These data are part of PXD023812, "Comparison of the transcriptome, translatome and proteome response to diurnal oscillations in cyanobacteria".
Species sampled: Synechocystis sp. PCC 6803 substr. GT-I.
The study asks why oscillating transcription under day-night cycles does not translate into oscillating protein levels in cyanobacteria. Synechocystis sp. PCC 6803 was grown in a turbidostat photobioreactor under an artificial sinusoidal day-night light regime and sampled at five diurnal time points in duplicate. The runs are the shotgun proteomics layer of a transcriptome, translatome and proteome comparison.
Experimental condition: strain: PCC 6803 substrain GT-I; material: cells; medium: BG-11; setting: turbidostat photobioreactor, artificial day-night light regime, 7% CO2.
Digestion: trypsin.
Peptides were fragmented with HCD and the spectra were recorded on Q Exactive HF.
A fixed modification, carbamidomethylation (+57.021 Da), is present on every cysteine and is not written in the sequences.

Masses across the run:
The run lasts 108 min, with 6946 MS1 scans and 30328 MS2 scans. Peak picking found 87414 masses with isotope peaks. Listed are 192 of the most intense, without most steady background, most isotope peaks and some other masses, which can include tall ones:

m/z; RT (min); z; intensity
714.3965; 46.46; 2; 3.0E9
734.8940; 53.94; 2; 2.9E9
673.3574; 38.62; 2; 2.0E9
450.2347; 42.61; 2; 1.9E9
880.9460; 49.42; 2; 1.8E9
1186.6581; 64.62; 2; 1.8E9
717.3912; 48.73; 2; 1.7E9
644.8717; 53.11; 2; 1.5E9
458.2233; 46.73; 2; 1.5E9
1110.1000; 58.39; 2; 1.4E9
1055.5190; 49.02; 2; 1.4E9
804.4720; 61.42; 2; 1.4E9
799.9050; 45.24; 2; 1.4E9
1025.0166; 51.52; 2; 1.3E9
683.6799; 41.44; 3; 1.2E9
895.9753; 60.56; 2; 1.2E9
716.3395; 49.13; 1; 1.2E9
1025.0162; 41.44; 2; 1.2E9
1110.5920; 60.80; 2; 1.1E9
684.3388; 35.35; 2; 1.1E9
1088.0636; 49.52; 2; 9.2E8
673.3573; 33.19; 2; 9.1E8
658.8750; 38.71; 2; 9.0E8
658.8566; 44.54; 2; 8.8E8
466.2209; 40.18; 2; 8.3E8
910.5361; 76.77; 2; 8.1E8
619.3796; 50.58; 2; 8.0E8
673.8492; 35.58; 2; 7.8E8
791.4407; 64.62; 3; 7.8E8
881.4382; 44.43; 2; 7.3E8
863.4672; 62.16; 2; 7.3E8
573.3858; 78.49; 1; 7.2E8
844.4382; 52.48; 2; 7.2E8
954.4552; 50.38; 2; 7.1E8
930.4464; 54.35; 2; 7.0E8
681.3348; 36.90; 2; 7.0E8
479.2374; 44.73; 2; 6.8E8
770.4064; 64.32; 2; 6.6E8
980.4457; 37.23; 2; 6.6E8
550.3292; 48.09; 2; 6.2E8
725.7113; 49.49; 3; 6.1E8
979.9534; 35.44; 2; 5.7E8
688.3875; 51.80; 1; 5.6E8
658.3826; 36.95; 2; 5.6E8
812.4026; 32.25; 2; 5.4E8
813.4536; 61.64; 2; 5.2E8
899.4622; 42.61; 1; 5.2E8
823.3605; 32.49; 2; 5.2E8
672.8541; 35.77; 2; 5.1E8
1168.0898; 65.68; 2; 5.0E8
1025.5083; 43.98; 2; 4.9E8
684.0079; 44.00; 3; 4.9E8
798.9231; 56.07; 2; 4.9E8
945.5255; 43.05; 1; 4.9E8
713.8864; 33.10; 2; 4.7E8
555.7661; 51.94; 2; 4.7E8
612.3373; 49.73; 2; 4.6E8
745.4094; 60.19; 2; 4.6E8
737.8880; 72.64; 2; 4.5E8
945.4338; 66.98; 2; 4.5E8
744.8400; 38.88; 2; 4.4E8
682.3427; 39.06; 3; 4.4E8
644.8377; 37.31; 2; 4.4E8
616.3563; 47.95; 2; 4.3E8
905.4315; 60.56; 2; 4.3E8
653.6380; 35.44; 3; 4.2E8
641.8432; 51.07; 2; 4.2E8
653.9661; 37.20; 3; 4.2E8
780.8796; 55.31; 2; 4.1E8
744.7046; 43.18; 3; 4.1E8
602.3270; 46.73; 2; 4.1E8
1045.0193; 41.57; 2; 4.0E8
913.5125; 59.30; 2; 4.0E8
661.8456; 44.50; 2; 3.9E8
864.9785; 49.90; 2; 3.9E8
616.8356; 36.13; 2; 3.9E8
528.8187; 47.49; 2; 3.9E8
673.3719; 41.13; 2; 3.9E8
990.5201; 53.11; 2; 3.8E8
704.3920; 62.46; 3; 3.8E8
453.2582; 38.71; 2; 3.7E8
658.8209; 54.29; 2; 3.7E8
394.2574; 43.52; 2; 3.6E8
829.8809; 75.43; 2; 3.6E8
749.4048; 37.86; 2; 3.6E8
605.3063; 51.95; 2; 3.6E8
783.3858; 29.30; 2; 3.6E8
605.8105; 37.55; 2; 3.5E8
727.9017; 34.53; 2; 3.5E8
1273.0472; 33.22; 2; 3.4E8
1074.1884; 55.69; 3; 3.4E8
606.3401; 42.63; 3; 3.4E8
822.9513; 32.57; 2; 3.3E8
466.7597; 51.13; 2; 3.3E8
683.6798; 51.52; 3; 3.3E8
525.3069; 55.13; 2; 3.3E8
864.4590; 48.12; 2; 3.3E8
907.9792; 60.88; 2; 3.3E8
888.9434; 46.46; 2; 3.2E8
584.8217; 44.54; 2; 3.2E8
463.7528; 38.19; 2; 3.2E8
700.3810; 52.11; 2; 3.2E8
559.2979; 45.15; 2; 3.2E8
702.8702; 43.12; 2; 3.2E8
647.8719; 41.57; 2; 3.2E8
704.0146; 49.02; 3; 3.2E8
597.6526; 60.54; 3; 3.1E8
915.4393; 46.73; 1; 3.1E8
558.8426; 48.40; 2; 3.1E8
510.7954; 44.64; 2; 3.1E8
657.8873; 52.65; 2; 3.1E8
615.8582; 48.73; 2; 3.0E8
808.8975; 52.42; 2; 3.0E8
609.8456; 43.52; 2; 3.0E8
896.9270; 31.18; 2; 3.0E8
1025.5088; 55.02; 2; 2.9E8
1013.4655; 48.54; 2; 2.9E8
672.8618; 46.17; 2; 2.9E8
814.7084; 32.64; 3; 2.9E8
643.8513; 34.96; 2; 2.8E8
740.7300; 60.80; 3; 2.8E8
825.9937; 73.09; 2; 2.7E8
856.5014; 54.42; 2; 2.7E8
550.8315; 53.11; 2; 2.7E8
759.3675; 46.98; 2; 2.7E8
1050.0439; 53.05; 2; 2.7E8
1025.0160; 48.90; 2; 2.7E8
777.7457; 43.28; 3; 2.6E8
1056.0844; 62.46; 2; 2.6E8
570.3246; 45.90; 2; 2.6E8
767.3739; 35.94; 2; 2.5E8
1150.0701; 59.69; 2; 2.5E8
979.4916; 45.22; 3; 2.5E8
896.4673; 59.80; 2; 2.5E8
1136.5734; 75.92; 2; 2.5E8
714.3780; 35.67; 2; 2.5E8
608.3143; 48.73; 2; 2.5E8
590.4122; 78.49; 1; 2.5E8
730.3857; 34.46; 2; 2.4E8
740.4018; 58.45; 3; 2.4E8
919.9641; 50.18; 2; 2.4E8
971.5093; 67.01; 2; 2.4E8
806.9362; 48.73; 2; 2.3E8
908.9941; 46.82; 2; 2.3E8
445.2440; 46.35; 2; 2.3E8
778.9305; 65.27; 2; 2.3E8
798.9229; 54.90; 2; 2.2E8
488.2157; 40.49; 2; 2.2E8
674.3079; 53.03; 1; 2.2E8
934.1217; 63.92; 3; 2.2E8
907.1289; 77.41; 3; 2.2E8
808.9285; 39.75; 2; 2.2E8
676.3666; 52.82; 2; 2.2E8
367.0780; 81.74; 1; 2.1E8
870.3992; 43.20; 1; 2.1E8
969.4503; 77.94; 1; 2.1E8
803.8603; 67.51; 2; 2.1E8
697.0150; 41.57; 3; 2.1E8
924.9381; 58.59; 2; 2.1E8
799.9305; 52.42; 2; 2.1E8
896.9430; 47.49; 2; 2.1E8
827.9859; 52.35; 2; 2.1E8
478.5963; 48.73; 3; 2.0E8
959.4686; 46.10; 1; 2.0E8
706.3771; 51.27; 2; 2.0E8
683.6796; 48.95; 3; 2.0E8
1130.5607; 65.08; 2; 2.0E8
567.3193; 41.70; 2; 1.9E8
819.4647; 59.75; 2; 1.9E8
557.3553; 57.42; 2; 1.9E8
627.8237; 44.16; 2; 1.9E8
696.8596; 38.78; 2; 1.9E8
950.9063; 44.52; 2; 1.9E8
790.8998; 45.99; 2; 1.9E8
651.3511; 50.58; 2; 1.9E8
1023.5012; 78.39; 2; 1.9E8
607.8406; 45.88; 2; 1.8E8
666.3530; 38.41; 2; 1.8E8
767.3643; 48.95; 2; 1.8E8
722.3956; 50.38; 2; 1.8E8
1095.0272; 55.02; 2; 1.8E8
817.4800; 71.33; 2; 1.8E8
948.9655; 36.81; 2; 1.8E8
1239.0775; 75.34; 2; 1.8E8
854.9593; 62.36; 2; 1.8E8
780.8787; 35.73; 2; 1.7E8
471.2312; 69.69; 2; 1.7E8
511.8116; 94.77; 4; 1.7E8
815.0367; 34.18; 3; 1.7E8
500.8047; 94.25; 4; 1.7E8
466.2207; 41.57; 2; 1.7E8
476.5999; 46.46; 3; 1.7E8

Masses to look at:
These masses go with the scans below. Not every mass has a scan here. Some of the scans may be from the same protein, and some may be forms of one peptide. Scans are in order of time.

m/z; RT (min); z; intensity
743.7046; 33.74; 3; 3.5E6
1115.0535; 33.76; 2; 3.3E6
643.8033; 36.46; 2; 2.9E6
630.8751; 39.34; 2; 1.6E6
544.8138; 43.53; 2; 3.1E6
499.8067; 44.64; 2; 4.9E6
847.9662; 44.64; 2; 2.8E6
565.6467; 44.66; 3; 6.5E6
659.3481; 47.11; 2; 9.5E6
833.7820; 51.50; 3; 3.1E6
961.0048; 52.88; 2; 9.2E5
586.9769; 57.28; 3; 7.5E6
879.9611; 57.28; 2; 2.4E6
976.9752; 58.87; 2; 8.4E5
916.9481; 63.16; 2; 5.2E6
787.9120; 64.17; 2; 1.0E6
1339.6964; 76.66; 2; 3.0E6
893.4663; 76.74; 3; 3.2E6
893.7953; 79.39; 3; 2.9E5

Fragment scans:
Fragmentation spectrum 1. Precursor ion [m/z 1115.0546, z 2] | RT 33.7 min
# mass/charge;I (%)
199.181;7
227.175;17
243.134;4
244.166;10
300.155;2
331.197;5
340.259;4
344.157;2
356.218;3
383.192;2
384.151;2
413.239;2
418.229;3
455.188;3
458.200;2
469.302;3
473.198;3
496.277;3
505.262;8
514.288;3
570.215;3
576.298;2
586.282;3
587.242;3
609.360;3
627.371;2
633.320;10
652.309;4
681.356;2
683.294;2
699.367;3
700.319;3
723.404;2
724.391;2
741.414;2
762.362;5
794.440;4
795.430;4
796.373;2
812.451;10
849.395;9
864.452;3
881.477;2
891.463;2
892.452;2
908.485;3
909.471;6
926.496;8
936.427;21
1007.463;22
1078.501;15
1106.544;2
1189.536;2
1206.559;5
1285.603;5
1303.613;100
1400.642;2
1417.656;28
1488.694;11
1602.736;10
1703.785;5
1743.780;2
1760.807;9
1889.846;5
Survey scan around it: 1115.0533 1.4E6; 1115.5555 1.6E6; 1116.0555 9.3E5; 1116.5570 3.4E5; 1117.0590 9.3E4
Matched peaks:
244.166  y2 +PK
331.197  y3 +S
418.229  y4 +S
505.262  y5 +S
576.298  y6 +A
633.320  y7 +G
762.362  y8 +E
849.395  y9 +S
936.427  y10 +S
1007.463  y11 +A
1078.501  y12 +A
1206.559  y13 +Q
1303.613  y14 +P
652.309  y14^2+
1417.656  y15 +N
1488.694  y16 +A
1602.736  y17 +N
1703.785  y18 +T
1760.807  y19 +G
1889.846  y20 +E
227.175  b2 +LL
340.259  b3 +I
469.302  b4 +E
627.371  b6 +GT
741.414  b7 +N
812.451  b8 +A
926.496  b9 +N
1189.536  y13-NH3
1285.603  y14-H2O
700.319  y15-H2O^2+
1743.780  y19-NH3
609.360  b6-H2O
723.404  b7-H2O
724.391  b7-NH3
794.440  b8-H2O
795.430  b8-NH3
908.485  b9-H2O
909.471  b9-NH3
199.181  a2
1106.544  prec-NH3^2+
243.134  internal IE
300.155  internal IEG
344.157  internal GTNA
356.218  internal LIE
413.239  internal LIEG
Best match: LLIEGTNANPQAASSEGASSSPK
Match probability: 99%
Protein: Slr1702 protein (slr1702, P73200)

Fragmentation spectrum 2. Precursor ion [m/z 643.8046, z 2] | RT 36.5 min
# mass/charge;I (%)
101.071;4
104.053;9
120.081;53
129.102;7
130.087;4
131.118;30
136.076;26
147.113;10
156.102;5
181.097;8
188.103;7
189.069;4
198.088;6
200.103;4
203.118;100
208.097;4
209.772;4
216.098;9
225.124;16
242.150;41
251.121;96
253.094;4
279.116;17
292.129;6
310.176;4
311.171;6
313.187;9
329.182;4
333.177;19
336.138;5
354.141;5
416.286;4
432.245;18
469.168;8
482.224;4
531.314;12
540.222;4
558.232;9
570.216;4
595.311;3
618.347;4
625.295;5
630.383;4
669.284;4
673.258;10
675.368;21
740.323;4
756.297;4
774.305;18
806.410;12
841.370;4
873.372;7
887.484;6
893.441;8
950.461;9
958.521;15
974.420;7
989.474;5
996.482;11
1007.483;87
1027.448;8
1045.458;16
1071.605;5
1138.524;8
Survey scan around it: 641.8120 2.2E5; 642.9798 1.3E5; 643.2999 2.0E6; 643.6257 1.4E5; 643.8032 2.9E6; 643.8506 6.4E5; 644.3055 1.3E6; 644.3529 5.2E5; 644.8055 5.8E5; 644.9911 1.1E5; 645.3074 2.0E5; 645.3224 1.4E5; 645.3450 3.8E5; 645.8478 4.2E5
Matched peaks:
558.232  y4
673.258  y5 +N[+0.9840]
774.305  y6 +T
873.372  y7 +V
974.420  y8 +T
1045.458  y9 +A
242.150  b2 +LQ
313.187  b3 +A
540.222  y4-H2O
756.297  y6-H2O
1027.448  y9-H2O
225.124  b2-NH3
101.071  imm Q
Best match: LQATVTN[+0.9840]HDTW
Match probability: 98%
Protein: Threonine--tRNA ligase (thrS, Q55806)
Further peaks fit a co-eluting peptide: FMGGSMGSVVGEK, 2+, precursor 643.30. Ions: y1 147.113, b2 279.116, y3 333.177, b3 336.138, y4 432.245, y5 531.314, y6 618.347, y7 675.368, y8 806.410, y9 893.441, y10 950.461, y11 1007.483, y12 1138.524

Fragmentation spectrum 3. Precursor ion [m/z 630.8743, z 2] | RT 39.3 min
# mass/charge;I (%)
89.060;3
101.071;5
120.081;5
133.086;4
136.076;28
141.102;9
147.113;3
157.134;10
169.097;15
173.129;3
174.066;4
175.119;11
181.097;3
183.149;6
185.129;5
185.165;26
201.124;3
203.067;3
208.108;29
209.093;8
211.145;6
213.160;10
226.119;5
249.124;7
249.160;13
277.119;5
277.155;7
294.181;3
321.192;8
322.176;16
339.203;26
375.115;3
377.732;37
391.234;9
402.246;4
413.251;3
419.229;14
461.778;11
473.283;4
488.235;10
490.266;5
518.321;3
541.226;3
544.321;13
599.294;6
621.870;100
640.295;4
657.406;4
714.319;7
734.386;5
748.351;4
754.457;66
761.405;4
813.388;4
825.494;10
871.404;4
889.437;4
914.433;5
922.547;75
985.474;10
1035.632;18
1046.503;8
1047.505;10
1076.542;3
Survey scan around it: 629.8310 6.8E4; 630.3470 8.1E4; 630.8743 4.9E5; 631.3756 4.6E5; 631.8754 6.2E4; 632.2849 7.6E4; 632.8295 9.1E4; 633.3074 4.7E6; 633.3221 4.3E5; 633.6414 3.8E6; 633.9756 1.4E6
Matched peaks:
175.119  y1 +R
402.246  y3 +QV
473.283  y4 +A
544.321  y5 +A
657.406  y6 +L
754.457  y7 +P
377.732  y7^2+
825.494  y8 +A
413.251  y8^2+
922.547  y9 +P
461.778  y9^2+
1035.632  y10 +I
518.321  y10^2+
226.119  b2 +QP
339.203  b3 +I
208.108  b2-H2O
209.093  b2-NH3
321.192  b3-H2O
322.176  b3-NH3
419.229  b4-NH3
490.266  b5-NH3
101.071  a1
621.870  prec-H2O^2+
141.102  internal PA-CO
157.134  internal LA-CO
169.097  internal PA
183.149  internal PI-CO
185.129  internal LA
211.145  internal PI
Best match: QPIPAPLAAQVR
Match probability: 99%
Protein: PilJ protein (pilJ, P73173)

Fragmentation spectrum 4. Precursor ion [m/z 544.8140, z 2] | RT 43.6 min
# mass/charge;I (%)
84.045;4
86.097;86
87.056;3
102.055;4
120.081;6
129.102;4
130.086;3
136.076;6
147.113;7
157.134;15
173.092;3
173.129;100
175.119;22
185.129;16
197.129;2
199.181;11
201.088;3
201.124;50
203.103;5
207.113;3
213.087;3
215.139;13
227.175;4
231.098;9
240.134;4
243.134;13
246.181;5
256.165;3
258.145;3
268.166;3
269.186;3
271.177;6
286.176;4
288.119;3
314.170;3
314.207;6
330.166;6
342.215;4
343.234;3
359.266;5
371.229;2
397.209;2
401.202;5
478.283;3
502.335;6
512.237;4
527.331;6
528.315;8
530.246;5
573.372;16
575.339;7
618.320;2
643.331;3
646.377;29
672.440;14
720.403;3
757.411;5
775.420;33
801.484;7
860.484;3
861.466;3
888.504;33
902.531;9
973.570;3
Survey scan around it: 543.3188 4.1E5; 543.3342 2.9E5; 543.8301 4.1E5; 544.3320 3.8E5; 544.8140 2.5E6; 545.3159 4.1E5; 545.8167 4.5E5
Matched peaks:
147.113  y1 +K
246.181  y2 +V
359.266  y3 +L
575.339  y5 +SE
646.377  y6 +A
775.420  y7 +E
888.504  y8 +L
201.124  b2 +SL
314.207  b3 +L
129.102  y1-H2O
130.086  y1-NH3
757.411  y7-H2O
173.129  a2
173.092  internal EA-CO
199.181  internal LL-CO
201.088  internal EA
215.139  internal LE-CO
227.175  internal LL
243.134  internal LE
288.119  internal EAS
314.170  internal LEA
330.166  internal SEL
401.202  internal LEAS
84.045  imm E-H2O
86.097  imm L/I
102.055  imm E
Best match: SLLEASELVK
Match probability: 99%
Protein: Large ribosomal subunit protein bL12 (rplL, P23349)

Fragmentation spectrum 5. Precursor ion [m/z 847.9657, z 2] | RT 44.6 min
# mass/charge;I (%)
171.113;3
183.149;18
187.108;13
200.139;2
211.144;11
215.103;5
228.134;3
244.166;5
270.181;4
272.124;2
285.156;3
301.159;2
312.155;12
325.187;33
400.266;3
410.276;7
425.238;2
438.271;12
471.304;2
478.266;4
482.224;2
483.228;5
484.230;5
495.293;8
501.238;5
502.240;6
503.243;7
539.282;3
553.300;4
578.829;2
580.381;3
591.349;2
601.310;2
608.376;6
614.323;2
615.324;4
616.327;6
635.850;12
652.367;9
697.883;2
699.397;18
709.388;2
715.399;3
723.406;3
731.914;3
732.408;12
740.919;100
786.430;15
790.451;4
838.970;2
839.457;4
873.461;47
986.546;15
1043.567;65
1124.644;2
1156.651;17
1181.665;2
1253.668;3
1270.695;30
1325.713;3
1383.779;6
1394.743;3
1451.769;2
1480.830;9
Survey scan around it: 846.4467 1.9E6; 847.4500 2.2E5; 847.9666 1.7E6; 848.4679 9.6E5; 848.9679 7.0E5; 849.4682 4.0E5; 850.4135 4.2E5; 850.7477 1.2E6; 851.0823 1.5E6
Matched peaks:
244.166  y2 +PK
400.266  y3 +R
471.304  y4 +A
699.397  y6 +PM
786.430  y7 +S
873.461  y8 +S
986.546  y9 +I
1043.567  y10 +G
1156.651  y11 +L
578.829  y11^2+
1270.695  y12 +N
635.850  y12^2+
1383.779  y13 +I
1480.830  y14 +P
740.919  y14^2+
790.451  y15^2+ +V
215.103  b2 +DV
312.155  b3 +P
425.238  b4 +I
539.282  b5 +N
652.367  b6 +L
709.388  b7 +G
1451.769  b14
1253.668  y12-NH3
731.914  y14-H2O^2+
732.408  y14-NH3^2+
187.108  a2
839.457  prec-NH3^2+
183.149  internal PI-CO
200.139  internal IN-CO
211.144  internal PI
228.134  internal IN
272.124  internal SSP
285.156  internal NLG
325.187  internal PIN
438.271  internal PINL
495.293  internal PINLG
608.376  internal PINLGI
Best match: DVPINLGISSPMARPK
Match probability: 99%
Protein: Phosphoglycerate mutase (gpmB, P72649)
Further peaks fit a co-eluting peptide: VAVVGSGPAGLAAAAQLNK, 2+, precursor 847.48. Ions: b2 171.113, b3 270.181, y12 1124.644, y13 1181.665, y15 1325.713

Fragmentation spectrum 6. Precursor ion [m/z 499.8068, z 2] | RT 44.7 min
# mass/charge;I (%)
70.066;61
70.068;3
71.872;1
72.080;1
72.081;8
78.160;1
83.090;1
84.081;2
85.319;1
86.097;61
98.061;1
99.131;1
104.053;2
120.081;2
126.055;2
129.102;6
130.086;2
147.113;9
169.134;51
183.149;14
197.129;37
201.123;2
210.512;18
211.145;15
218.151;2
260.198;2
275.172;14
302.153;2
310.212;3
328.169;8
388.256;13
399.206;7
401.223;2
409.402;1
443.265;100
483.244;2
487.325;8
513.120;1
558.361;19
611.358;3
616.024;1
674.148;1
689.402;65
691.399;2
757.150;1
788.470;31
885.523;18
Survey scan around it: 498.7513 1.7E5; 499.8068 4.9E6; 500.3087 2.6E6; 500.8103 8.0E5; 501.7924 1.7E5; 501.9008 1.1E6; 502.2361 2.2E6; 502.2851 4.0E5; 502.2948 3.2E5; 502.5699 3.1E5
Matched peaks:
147.113  y1 +K
218.151  y2 +A
275.172  y3 +G
388.256  y4 +I
487.325  y5 +V
558.361  y6 +A
689.402  y7 +M
788.470  y8 +V
885.523  y9 +P
443.265  y9^2+
211.145  b2 +IP
310.212  b3 +V
611.358  b6 +MAV
129.102  y1-H2O
130.086  y1-NH3
201.123  y2-NH3
183.149  a2
169.134  internal PV-CO
197.129  internal PV
302.153  internal VMA
328.169  internal PVM
399.206  internal PVMA
401.223  internal VMAV
70.066  imm P
72.081  imm V
84.081  imm K-NH3
86.097  imm L/I
104.053  imm M
Best match: IPVMAVIGAK
Match probability: 99%
Protein: Threonine--tRNA ligase (thrS, Q55806)

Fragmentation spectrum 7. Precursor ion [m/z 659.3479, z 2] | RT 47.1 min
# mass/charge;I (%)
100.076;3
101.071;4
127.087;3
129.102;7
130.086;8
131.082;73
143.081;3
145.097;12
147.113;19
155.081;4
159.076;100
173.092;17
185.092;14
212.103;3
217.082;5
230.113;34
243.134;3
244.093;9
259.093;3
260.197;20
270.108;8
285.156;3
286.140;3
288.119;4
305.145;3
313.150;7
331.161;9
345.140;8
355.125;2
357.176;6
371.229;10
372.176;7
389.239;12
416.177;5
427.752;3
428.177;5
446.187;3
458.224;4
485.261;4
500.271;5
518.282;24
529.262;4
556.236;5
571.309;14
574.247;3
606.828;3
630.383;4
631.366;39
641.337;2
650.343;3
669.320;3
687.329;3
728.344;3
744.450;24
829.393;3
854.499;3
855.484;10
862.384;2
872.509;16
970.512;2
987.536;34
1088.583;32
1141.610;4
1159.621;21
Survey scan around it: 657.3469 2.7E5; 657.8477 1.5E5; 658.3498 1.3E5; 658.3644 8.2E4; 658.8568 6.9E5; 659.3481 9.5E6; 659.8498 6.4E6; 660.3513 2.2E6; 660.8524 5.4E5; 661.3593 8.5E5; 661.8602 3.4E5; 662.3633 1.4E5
Matched peaks:
147.113  y1 +K
260.197  y2 +L
389.239  y3 +Q[+0.9840]
518.282  y4 +E
631.366  y5 +L
744.450  y6 +I
872.509  y7 +Q
987.536  y8 +D
1088.583  y9 +T
1159.621  y10 +A
159.076  b2 +SA
230.113  b3 +A
331.161  b4 +T
446.187  b5 +D
574.247  b6 +Q
687.329  b7 +I
129.102  y1-H2O
130.086  y1-NH3
371.229  y3-H2O
500.271  y4-H2O
854.499  y7-H2O
855.484  y7-NH3
427.752  y7-H2O^2+
970.512  y8-NH3
1141.610  y10-H2O
571.309  y10-H2O^2+
606.828  y11-H2O^2+
212.103  b3-H2O
313.150  b4-H2O
428.177  b5-H2O
556.236  b6-H2O
669.320  b7-H2O
131.082  a2
650.343  prec-H2O^2+
143.081  internal AA
145.097  internal AT-CO
155.081  internal AT-H2O
173.092  internal AT
217.082  internal TD
243.134  internal LE
244.093  internal DQ
259.093  internal EQ[+0.9840]
270.108  internal ATD-H2O
288.119  internal ATD
345.140  internal TDQ
357.176  internal DQI
372.176  internal LEQ[+0.9840]
416.177  internal ATDQ
458.224  internal TDQI
485.261  internal ILEQ[+0.9840]
101.071  imm Q
Best match: SAATDQILEQ[+0.9840]LK
Match probability: 99%
Protein: Large ribosomal subunit protein bL12 (rplL, P23349)

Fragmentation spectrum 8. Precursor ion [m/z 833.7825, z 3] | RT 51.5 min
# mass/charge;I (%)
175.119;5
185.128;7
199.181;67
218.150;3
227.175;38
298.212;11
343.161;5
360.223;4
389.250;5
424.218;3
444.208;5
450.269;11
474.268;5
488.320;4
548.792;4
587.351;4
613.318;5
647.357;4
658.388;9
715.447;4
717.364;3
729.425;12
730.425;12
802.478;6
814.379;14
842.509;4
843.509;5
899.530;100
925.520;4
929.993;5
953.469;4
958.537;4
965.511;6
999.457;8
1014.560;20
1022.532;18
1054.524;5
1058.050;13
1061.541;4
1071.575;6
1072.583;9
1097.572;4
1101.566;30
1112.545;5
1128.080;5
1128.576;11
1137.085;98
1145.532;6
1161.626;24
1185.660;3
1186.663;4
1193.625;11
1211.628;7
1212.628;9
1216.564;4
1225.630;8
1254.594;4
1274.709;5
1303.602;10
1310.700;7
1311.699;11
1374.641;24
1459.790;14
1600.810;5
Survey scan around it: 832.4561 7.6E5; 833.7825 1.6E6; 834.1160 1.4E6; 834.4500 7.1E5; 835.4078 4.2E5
Matched peaks:
175.119  y1 +R
389.250  y3 +TL
488.320  y4 +V
715.447  y6 +NL
802.478  y7 +S
899.530  y8 +P
450.269  y8^2+
1014.560  y9 +D
1161.626  y10 +F
1274.709  y11 +I
1459.790  y13 +GQ
929.993  y16^2+ +QRN[+0.9840]
965.511  y17^2+ +A
1022.532  y18^2+ +N
1058.050  y19^2+ +A
1101.566  y20^2+ +S
1137.085  y21^2+ +A
1193.625  y22^2+ +I
227.175  b2 +II
298.212  b3 +A
925.520  b9
1097.572  b11 +N[+0.9840]G
1225.630  b12 +Q
613.318  b12^2+
1600.810  b15 +IFD
1128.080  y21-H2O^2+
1128.576  y21-NH3^2+
199.181  a2
185.128  internal IA
Best match: IIASANAQRN[+0.9840]GQIFDPSNLVTLR
Match probability: 98%
Protein: PilJ protein (pilJ, P73173)

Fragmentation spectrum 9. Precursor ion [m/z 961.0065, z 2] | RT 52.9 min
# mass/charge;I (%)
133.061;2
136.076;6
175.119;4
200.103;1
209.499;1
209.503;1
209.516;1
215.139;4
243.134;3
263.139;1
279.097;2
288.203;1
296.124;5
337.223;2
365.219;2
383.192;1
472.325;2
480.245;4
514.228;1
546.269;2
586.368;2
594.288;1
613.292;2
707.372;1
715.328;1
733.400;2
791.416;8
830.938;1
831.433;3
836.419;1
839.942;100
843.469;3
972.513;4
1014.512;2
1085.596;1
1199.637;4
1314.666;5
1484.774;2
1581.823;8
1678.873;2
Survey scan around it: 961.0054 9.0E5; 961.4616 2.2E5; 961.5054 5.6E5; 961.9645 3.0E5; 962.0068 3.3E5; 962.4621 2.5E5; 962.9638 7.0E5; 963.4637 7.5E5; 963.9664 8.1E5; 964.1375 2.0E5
Matched peaks:
175.119  y1 +R
288.203  y2 +I
472.325  y4 +AL
586.368  y5 +N
843.469  y7 +QE
972.513  y8 +E
1085.596  y9 +L
1199.637  y10 +N
1314.666  y11 +D
1484.774  y13 +GI
1581.823  y14 +P
791.416  y14^2+
1678.873  y15 +P
839.942  y15^2+
243.134  b2 +EL
836.419  b8
830.938  y15-H2O^2+
831.433  y15-NH3^2+
215.139  a2
365.219  internal LPPG
383.192  internal PGID
480.245  internal PPGID
594.288  internal PPGIDN
Best match: ELPPGIDNLEQENALIR
Match probability: 99%
Protein: PilJ protein (pilJ, P73173)

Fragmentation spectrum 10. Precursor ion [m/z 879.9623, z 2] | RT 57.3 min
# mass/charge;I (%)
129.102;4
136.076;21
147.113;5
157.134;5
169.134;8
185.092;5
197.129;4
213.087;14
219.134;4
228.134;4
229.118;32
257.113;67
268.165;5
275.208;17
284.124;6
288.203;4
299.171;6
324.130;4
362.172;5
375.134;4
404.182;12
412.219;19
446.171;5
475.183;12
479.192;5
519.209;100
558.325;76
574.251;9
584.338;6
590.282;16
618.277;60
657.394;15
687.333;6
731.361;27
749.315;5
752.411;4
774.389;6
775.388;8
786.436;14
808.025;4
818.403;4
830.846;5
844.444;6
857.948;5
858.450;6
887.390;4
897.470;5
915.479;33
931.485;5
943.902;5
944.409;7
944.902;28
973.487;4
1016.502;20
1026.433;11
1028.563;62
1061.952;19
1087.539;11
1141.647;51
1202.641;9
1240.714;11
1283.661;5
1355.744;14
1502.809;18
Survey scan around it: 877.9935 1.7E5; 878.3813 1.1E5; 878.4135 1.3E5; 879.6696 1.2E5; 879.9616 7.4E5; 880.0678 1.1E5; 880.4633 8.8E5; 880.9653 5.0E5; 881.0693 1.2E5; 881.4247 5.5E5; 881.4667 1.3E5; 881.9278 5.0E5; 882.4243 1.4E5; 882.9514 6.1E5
Matched peaks:
147.113  y1 +K
275.208  y2 +K
558.325  y5 +PAD
657.394  y6 +V
786.436  y7 +E
915.479  y8 +E
1028.563  y9 +L
1141.647  y10 +I
1240.714  y11 +V
1355.744  y12 +D
1502.809  y13 +F
257.113  b2 +[+26.0157]-TE
404.182  b3 +F
519.209  b4 +D
618.277  b5 +V
731.361  b6 +I
844.444  b7 +L
973.487  b8 +E
129.102  y1-H2O
897.470  y8-H2O
229.118  a2
590.282  a5
169.134  internal VP-CO
197.129  internal VP
268.165  internal VPA
284.124  internal PAD
362.172  internal FDV
412.219  internal PADK
Best match: [+26.0157]-TEFDVILEEVPADKK
Match probability: 90%
Protein: Large ribosomal subunit protein bL12 (rplL, P23349)

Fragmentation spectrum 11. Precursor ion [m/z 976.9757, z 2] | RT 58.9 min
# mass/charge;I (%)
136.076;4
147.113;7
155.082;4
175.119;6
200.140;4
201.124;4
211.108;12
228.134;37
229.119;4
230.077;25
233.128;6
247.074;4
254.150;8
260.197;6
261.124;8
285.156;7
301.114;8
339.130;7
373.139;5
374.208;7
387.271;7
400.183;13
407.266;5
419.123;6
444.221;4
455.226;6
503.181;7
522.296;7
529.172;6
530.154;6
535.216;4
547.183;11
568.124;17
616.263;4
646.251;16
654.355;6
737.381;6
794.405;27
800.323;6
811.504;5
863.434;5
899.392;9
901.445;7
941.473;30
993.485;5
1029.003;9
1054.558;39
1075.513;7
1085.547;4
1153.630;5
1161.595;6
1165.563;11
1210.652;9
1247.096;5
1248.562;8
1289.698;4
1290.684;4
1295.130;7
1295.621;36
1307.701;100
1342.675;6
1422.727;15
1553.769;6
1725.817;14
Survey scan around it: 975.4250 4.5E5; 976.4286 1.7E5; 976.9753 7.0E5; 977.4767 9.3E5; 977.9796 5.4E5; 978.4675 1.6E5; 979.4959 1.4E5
Matched peaks:
147.113  y1 +K
260.197  y2 +I
407.266  y3 +F
522.296  y4 +D
737.381  y6 +SQ
794.405  y7 +G
941.473  y8 +F
1054.558  y9 +L
1153.630  y10 +V
1210.652  y11 +G
1307.701  y12 +P
654.355  y12^2+
1422.727  y13 +D
1553.769  y14 +M
1725.817  y16 +GN[+0.9840]
228.134  b2 +VQ
285.156  b3 +G
400.183  b4 +N[+0.9840]
646.251  b6 +MD
800.323  b8 +PG
899.392  b9 +V
1289.698  y12-H2O
1290.684  y12-NH3
211.108  b2-NH3
200.140  a2
155.082  internal PG
247.074  internal N[+0.9840]M
254.150  internal PGV
301.114  internal QGN[+0.9840]
419.123  internal GN[+0.9840]MD
Best match: VQGN[+0.9840]MDPGVLFGSQDFIK
Match probability: 99%
Protein: Uroporphyrinogen decarboxylase (hemE, P54224)

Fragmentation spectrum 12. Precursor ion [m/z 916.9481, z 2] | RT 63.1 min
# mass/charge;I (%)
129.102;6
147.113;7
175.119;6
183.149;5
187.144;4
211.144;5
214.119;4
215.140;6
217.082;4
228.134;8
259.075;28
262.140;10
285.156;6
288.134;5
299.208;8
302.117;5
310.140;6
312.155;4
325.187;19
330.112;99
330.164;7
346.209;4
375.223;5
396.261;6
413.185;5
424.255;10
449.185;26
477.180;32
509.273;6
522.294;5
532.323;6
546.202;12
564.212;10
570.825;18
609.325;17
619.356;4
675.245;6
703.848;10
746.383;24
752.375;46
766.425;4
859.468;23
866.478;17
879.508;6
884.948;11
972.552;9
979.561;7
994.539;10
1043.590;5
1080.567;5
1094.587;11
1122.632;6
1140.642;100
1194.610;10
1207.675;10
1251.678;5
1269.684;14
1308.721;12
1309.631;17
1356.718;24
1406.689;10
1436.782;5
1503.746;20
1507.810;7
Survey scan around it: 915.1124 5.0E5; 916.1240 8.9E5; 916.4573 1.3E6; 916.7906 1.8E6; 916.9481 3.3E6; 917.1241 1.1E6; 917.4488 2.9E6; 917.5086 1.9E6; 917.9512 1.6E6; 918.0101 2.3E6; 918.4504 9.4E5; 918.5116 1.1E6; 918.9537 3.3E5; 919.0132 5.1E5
Matched peaks:
147.113  y1 +K
262.140  y2 +D
375.223  y3 +L
522.294  y4 +F
609.325  y5 +S
746.383  y6 +H
859.468  y7 +L
972.552  y8 +I
1043.590  y9 +A
1140.642  y10 +P
570.825  y10^2+
1269.684  y11 +E
1356.718  y12 +S
259.075  b2 +[-17.0265]-QM[+15.9949]
330.112  b3 +A
477.180  b4 +F
564.212  b5 +S
129.102  y1-H2O
1122.632  y10-H2O
1251.678  y11-H2O
413.185  b4-CH4SO
546.202  b5-H2O
675.245  b6-H2O
302.117  a3
449.185  a4
884.948  prec-CH4SO^2+
217.082  internal SE
532.323  internal PAILH
619.356  internal PAILHS
Best match: [-17.0265]-QM[+15.9949]AFSEPAILHSFLDK
Match probability: 99%
Protein: Uroporphyrinogen decarboxylase (hemE, P54224)

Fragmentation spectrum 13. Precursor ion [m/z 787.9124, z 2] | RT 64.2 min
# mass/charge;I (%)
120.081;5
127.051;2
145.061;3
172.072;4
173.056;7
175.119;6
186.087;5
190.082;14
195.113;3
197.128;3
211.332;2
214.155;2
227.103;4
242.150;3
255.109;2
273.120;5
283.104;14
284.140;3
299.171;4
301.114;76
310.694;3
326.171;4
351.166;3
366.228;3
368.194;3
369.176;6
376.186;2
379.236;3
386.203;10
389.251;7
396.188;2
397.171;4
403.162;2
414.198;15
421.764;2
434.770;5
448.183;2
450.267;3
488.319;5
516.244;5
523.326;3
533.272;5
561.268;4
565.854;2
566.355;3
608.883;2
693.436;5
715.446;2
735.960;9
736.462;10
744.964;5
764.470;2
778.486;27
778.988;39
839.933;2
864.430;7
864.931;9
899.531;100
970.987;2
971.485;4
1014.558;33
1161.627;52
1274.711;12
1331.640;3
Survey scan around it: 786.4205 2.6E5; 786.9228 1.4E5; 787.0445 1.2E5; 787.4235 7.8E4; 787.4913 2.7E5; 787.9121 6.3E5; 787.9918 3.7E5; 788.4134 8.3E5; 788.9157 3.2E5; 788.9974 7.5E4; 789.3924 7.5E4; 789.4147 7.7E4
Relative to scan 8, the neutral mass is about 924.52 Da lighter. Recurring here: that scan's y3, y4, y6, y8, y8^2+, y9, y10 and y11. Moved by the same mass: that scan's b11 to 173.056 (b2 here), b12 to 301.114 (b3 here).
Matched peaks:
175.119  y1 +R
389.251  y3 +TL
488.319  y4 +V
715.446  y6 +NL
899.531  y8 +PS
450.267  y8^2+
1014.558  y9 +D
1161.627  y10 +F
1274.711  y11 +I
173.056  b2 +N[+0.9840]G
301.114  b3 +Q
414.198  b4 +I
561.268  b5 +F
283.104  b3-H2O
396.188  b4-H2O
397.171  b4-NH3
145.061  a2
273.120  a3
386.203  a4
533.272  a5
186.087  internal GQ
214.155  internal QI-CO
242.150  internal QI
299.171  internal GQI
376.186  internal IFD
120.081  imm F
Best match: N[+0.9840]GQIFDPSNLVTLR
Match probability: 95%
Protein: PilJ protein (pilJ, P73173)

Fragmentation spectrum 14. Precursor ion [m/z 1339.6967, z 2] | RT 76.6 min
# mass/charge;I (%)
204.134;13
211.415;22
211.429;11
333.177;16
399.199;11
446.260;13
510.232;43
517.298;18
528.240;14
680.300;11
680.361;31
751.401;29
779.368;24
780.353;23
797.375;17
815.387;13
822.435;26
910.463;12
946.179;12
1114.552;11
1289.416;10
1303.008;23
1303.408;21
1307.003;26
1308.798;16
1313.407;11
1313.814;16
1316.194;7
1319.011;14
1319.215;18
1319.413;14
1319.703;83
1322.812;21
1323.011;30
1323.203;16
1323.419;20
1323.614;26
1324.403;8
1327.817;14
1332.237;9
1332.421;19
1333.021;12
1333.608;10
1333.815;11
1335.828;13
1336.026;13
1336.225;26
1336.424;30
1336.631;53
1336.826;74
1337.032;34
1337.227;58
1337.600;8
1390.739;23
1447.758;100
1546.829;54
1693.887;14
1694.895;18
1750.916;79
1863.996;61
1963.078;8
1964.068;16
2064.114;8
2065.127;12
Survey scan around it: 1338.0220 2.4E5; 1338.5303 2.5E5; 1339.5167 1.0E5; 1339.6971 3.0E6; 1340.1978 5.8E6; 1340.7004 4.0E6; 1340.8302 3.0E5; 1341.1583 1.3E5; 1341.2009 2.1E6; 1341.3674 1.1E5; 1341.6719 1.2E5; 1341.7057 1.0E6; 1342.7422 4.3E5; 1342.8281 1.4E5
Matched peaks:
204.134  y2 +GK
333.177  y3 +E
446.260  y4 +I
517.298  y5 +A
680.361  y6 +Y
751.401  y7 +A
822.435  y8 +A
1319.703  y12
1390.739  y13 +A
1447.758  y14 +G
1546.829  y15 +V
1693.887  y16 +F
1750.916  y17 +G
1863.996  y18 +L
1963.078  y19 +V
2064.114  y20 +T
528.240  b5
815.387  b8 +STV
510.232  b5-H2O
797.375  b8-H2O
910.463  b9-H2O
1114.552  b11-H2O
399.199  internal VGNQ
1694.895  y16 13C
1964.068  y19 13C
2065.127  y20 13C
Best match: EVGNQSTVLGFVGAPWTLAAYAIEGK
Match probability: 99%
Protein: Uroporphyrinogen decarboxylase (hemE, P54224)

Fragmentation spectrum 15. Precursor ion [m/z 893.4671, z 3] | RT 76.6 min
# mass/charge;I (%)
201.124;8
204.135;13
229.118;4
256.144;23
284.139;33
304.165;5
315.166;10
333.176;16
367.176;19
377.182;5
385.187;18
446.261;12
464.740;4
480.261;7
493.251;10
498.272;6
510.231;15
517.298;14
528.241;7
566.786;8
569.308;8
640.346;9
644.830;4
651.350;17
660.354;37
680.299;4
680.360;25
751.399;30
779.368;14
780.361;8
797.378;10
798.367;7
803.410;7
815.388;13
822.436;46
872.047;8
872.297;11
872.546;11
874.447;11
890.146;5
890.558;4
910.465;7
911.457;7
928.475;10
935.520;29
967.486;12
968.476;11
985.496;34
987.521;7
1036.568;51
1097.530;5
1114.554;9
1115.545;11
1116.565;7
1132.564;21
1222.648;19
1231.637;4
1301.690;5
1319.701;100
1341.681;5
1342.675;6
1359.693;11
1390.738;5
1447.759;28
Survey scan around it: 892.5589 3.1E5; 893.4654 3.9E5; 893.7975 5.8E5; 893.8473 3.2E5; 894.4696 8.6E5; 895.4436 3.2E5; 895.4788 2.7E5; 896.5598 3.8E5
The same neutral mass as scan 14, in a different charge state and at about the same time. Recurring here: that scan's y4, y5, y6, y7, y8, y12, y13 and y14.
Matched peaks:
204.135  y2 +GK
333.176  y3 +E
446.261  y4 +I
517.298  y5 +A
680.360  y6 +Y
751.399  y7 +A
822.436  y8 +A
935.520  y9 +L
1036.568  y10 +T
1222.648  y11 +W
1319.701  y12 +P
660.354  y12^2+
1390.738  y13 +A
1447.759  y14 +G
229.118  b2 +EV
528.241  b5 +GNQ
815.388  b8 +STV
928.475  b9 +L
985.496  b10 +G
1132.564  b11 +F
1231.637  b12 +V
1359.693  b14 +GA
315.166  y3-H2O
1301.690  y12-H2O
651.350  y12-H2O^2+
510.231  b5-H2O
797.378  b8-H2O
798.367  b8-NH3
910.465  b9-H2O
967.486  b10-H2O
968.476  b10-NH3
1114.554  b11-H2O
1115.545  b11-NH3
1341.681  b14-H2O
1342.675  b14-NH3
201.124  a2
256.144  internal PW-CO
284.139  internal PW
304.165  internal GFV
367.176  internal PWT-H2O
377.182  internal AAYA
385.187  internal PWT
498.272  internal PWTL
569.308  internal PWTLA
640.346  internal PWTLAA
Best match: EVGNQSTVLGFVGAPWTLAAYAIEGK
Match probability: 99%
Protein: Uroporphyrinogen decarboxylase (hemE, P54224)

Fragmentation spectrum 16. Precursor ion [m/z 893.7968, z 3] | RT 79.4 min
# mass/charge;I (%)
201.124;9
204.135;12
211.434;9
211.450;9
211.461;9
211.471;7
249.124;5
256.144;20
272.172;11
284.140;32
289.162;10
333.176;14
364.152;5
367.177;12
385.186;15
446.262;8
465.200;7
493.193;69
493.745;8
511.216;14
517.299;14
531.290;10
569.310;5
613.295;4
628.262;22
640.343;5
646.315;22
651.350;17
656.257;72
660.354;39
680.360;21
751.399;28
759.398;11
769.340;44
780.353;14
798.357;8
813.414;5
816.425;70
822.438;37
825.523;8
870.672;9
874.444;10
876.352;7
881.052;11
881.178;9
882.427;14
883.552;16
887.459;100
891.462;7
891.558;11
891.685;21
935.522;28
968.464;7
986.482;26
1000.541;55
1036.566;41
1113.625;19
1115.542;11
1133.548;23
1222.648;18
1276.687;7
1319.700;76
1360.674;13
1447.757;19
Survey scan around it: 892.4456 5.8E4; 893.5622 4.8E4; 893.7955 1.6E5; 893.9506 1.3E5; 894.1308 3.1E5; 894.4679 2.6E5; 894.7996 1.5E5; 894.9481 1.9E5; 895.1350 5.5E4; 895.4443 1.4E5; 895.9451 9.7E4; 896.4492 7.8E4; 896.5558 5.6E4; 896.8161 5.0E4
Relative to scan 15, this peptide measures about 0.99 Da heavier. Shared peaks include scan 15's y7, y8, y9, y10, y11, y12, y12^2+ and y14. Moved by the same mass: scan 15's b10 to 986.482, b11 to 1133.548, b14 to 1360.674.
Matched peaks:
204.135  y2 +GK
333.176  y3 +E
446.262  y4 +I
517.299  y5 +A
680.360  y6 +Y
751.399  y7 +A
822.438  y8 +A
935.522  y9 +L
1036.566  y10 +T
1222.648  y11 +W
1319.700  y12 +P
660.354  y12^2+
1447.757  y14 +GA
986.482  b10
1133.548  b11 +F
1360.674  b14 +VGA
651.350  y12-H2O^2+
511.216  b5-H2O
798.357  b8-H2O
968.464  b10-H2O
1115.542  b11-H2O
201.124  a2
367.177  internal PWT-H2O
385.186  internal PWT
569.310  internal PWTLA
640.343  internal PWTLAA
Best match: EVGN[+0.9840]QSTVLGFVGAPWTLAAYAIEGK
Match probability: 75%
Other contenders: EVGNQ[+0.9840]STVLGFVGAPWTLAAYAIEGK, 15%
Protein: Uroporphyrinogen decarboxylase (hemE, P54224)

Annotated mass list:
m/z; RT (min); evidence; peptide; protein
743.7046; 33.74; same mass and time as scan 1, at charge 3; LLIEGTNANPQAASSEGASSSPK; Slr1702 protein (P73200)
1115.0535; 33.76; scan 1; LLIEGTNANPQAASSEGASSSPK; Slr1702 protein (P73200)
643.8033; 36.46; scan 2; LQATVTN[+0.9840]HDTW; thrS
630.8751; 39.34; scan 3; QPIPAPLAAQVR; pilJ
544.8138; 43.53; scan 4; SLLEASELVK; rplL
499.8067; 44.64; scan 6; IPVMAVIGAK; thrS
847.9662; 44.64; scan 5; DVPINLGISSPMARPK; gpmB
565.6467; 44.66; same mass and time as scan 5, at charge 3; DVPINLGISSPMARPK; gpmB
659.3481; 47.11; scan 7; SAATDQILEQ[+0.9840]LK; rplL
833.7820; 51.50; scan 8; IIASANAQRN[+0.9840]GQIFDPSNLVTLR; pilJ
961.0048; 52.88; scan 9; ELPPGIDNLEQENALIR; pilJ
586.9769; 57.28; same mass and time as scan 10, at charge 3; [+26.0157]-TEFDVILEEVPADKK; rplL
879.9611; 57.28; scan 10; [+26.0157]-TEFDVILEEVPADKK; rplL
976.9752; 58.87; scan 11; VQGN[+0.9840]MDPGVLFGSQDFIK; hemE
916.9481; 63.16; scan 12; [-17.0265]-QM[+15.9949]AFSEPAILHSFLDK; hemE
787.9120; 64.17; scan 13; N[+0.9840]GQIFDPSNLVTLR; pilJ
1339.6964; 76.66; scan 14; EVGNQSTVLGFVGAPWTLAAYAIEGK; hemE
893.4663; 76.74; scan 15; EVGNQSTVLGFVGAPWTLAAYAIEGK; hemE
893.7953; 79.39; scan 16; EVGN[+0.9840]QSTVLGFVGAPWTLAAYAIEGK (site uncertain); hemE

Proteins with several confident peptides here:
- Scans 2 and 6: 2 peptides of Threonine--tRNA ligase (thrS, Q55806). These scans cover residues 555-564 and 593-603 of its 603 residues.
- Scans 3, 8, 9 and 13: 4 peptides of PilJ protein (pilJ, P73173). These scans cover residues 294-305, 329-351 and 372-388 of its 953 residues.
- Scans 4, 7 and 10: 3 peptides of Large ribosomal subunit protein bL12 (rplL, P23349). These scans cover residues 2-13, 16-25 and 59-73 of its 128 residues.
- Scans 11, 12, 14, 15 and 16: 3 peptides of Uroporphyrinogen decarboxylase (hemE, P54224). These scans cover residues 135-160, 170-185 and 287-304 of its 350 residues.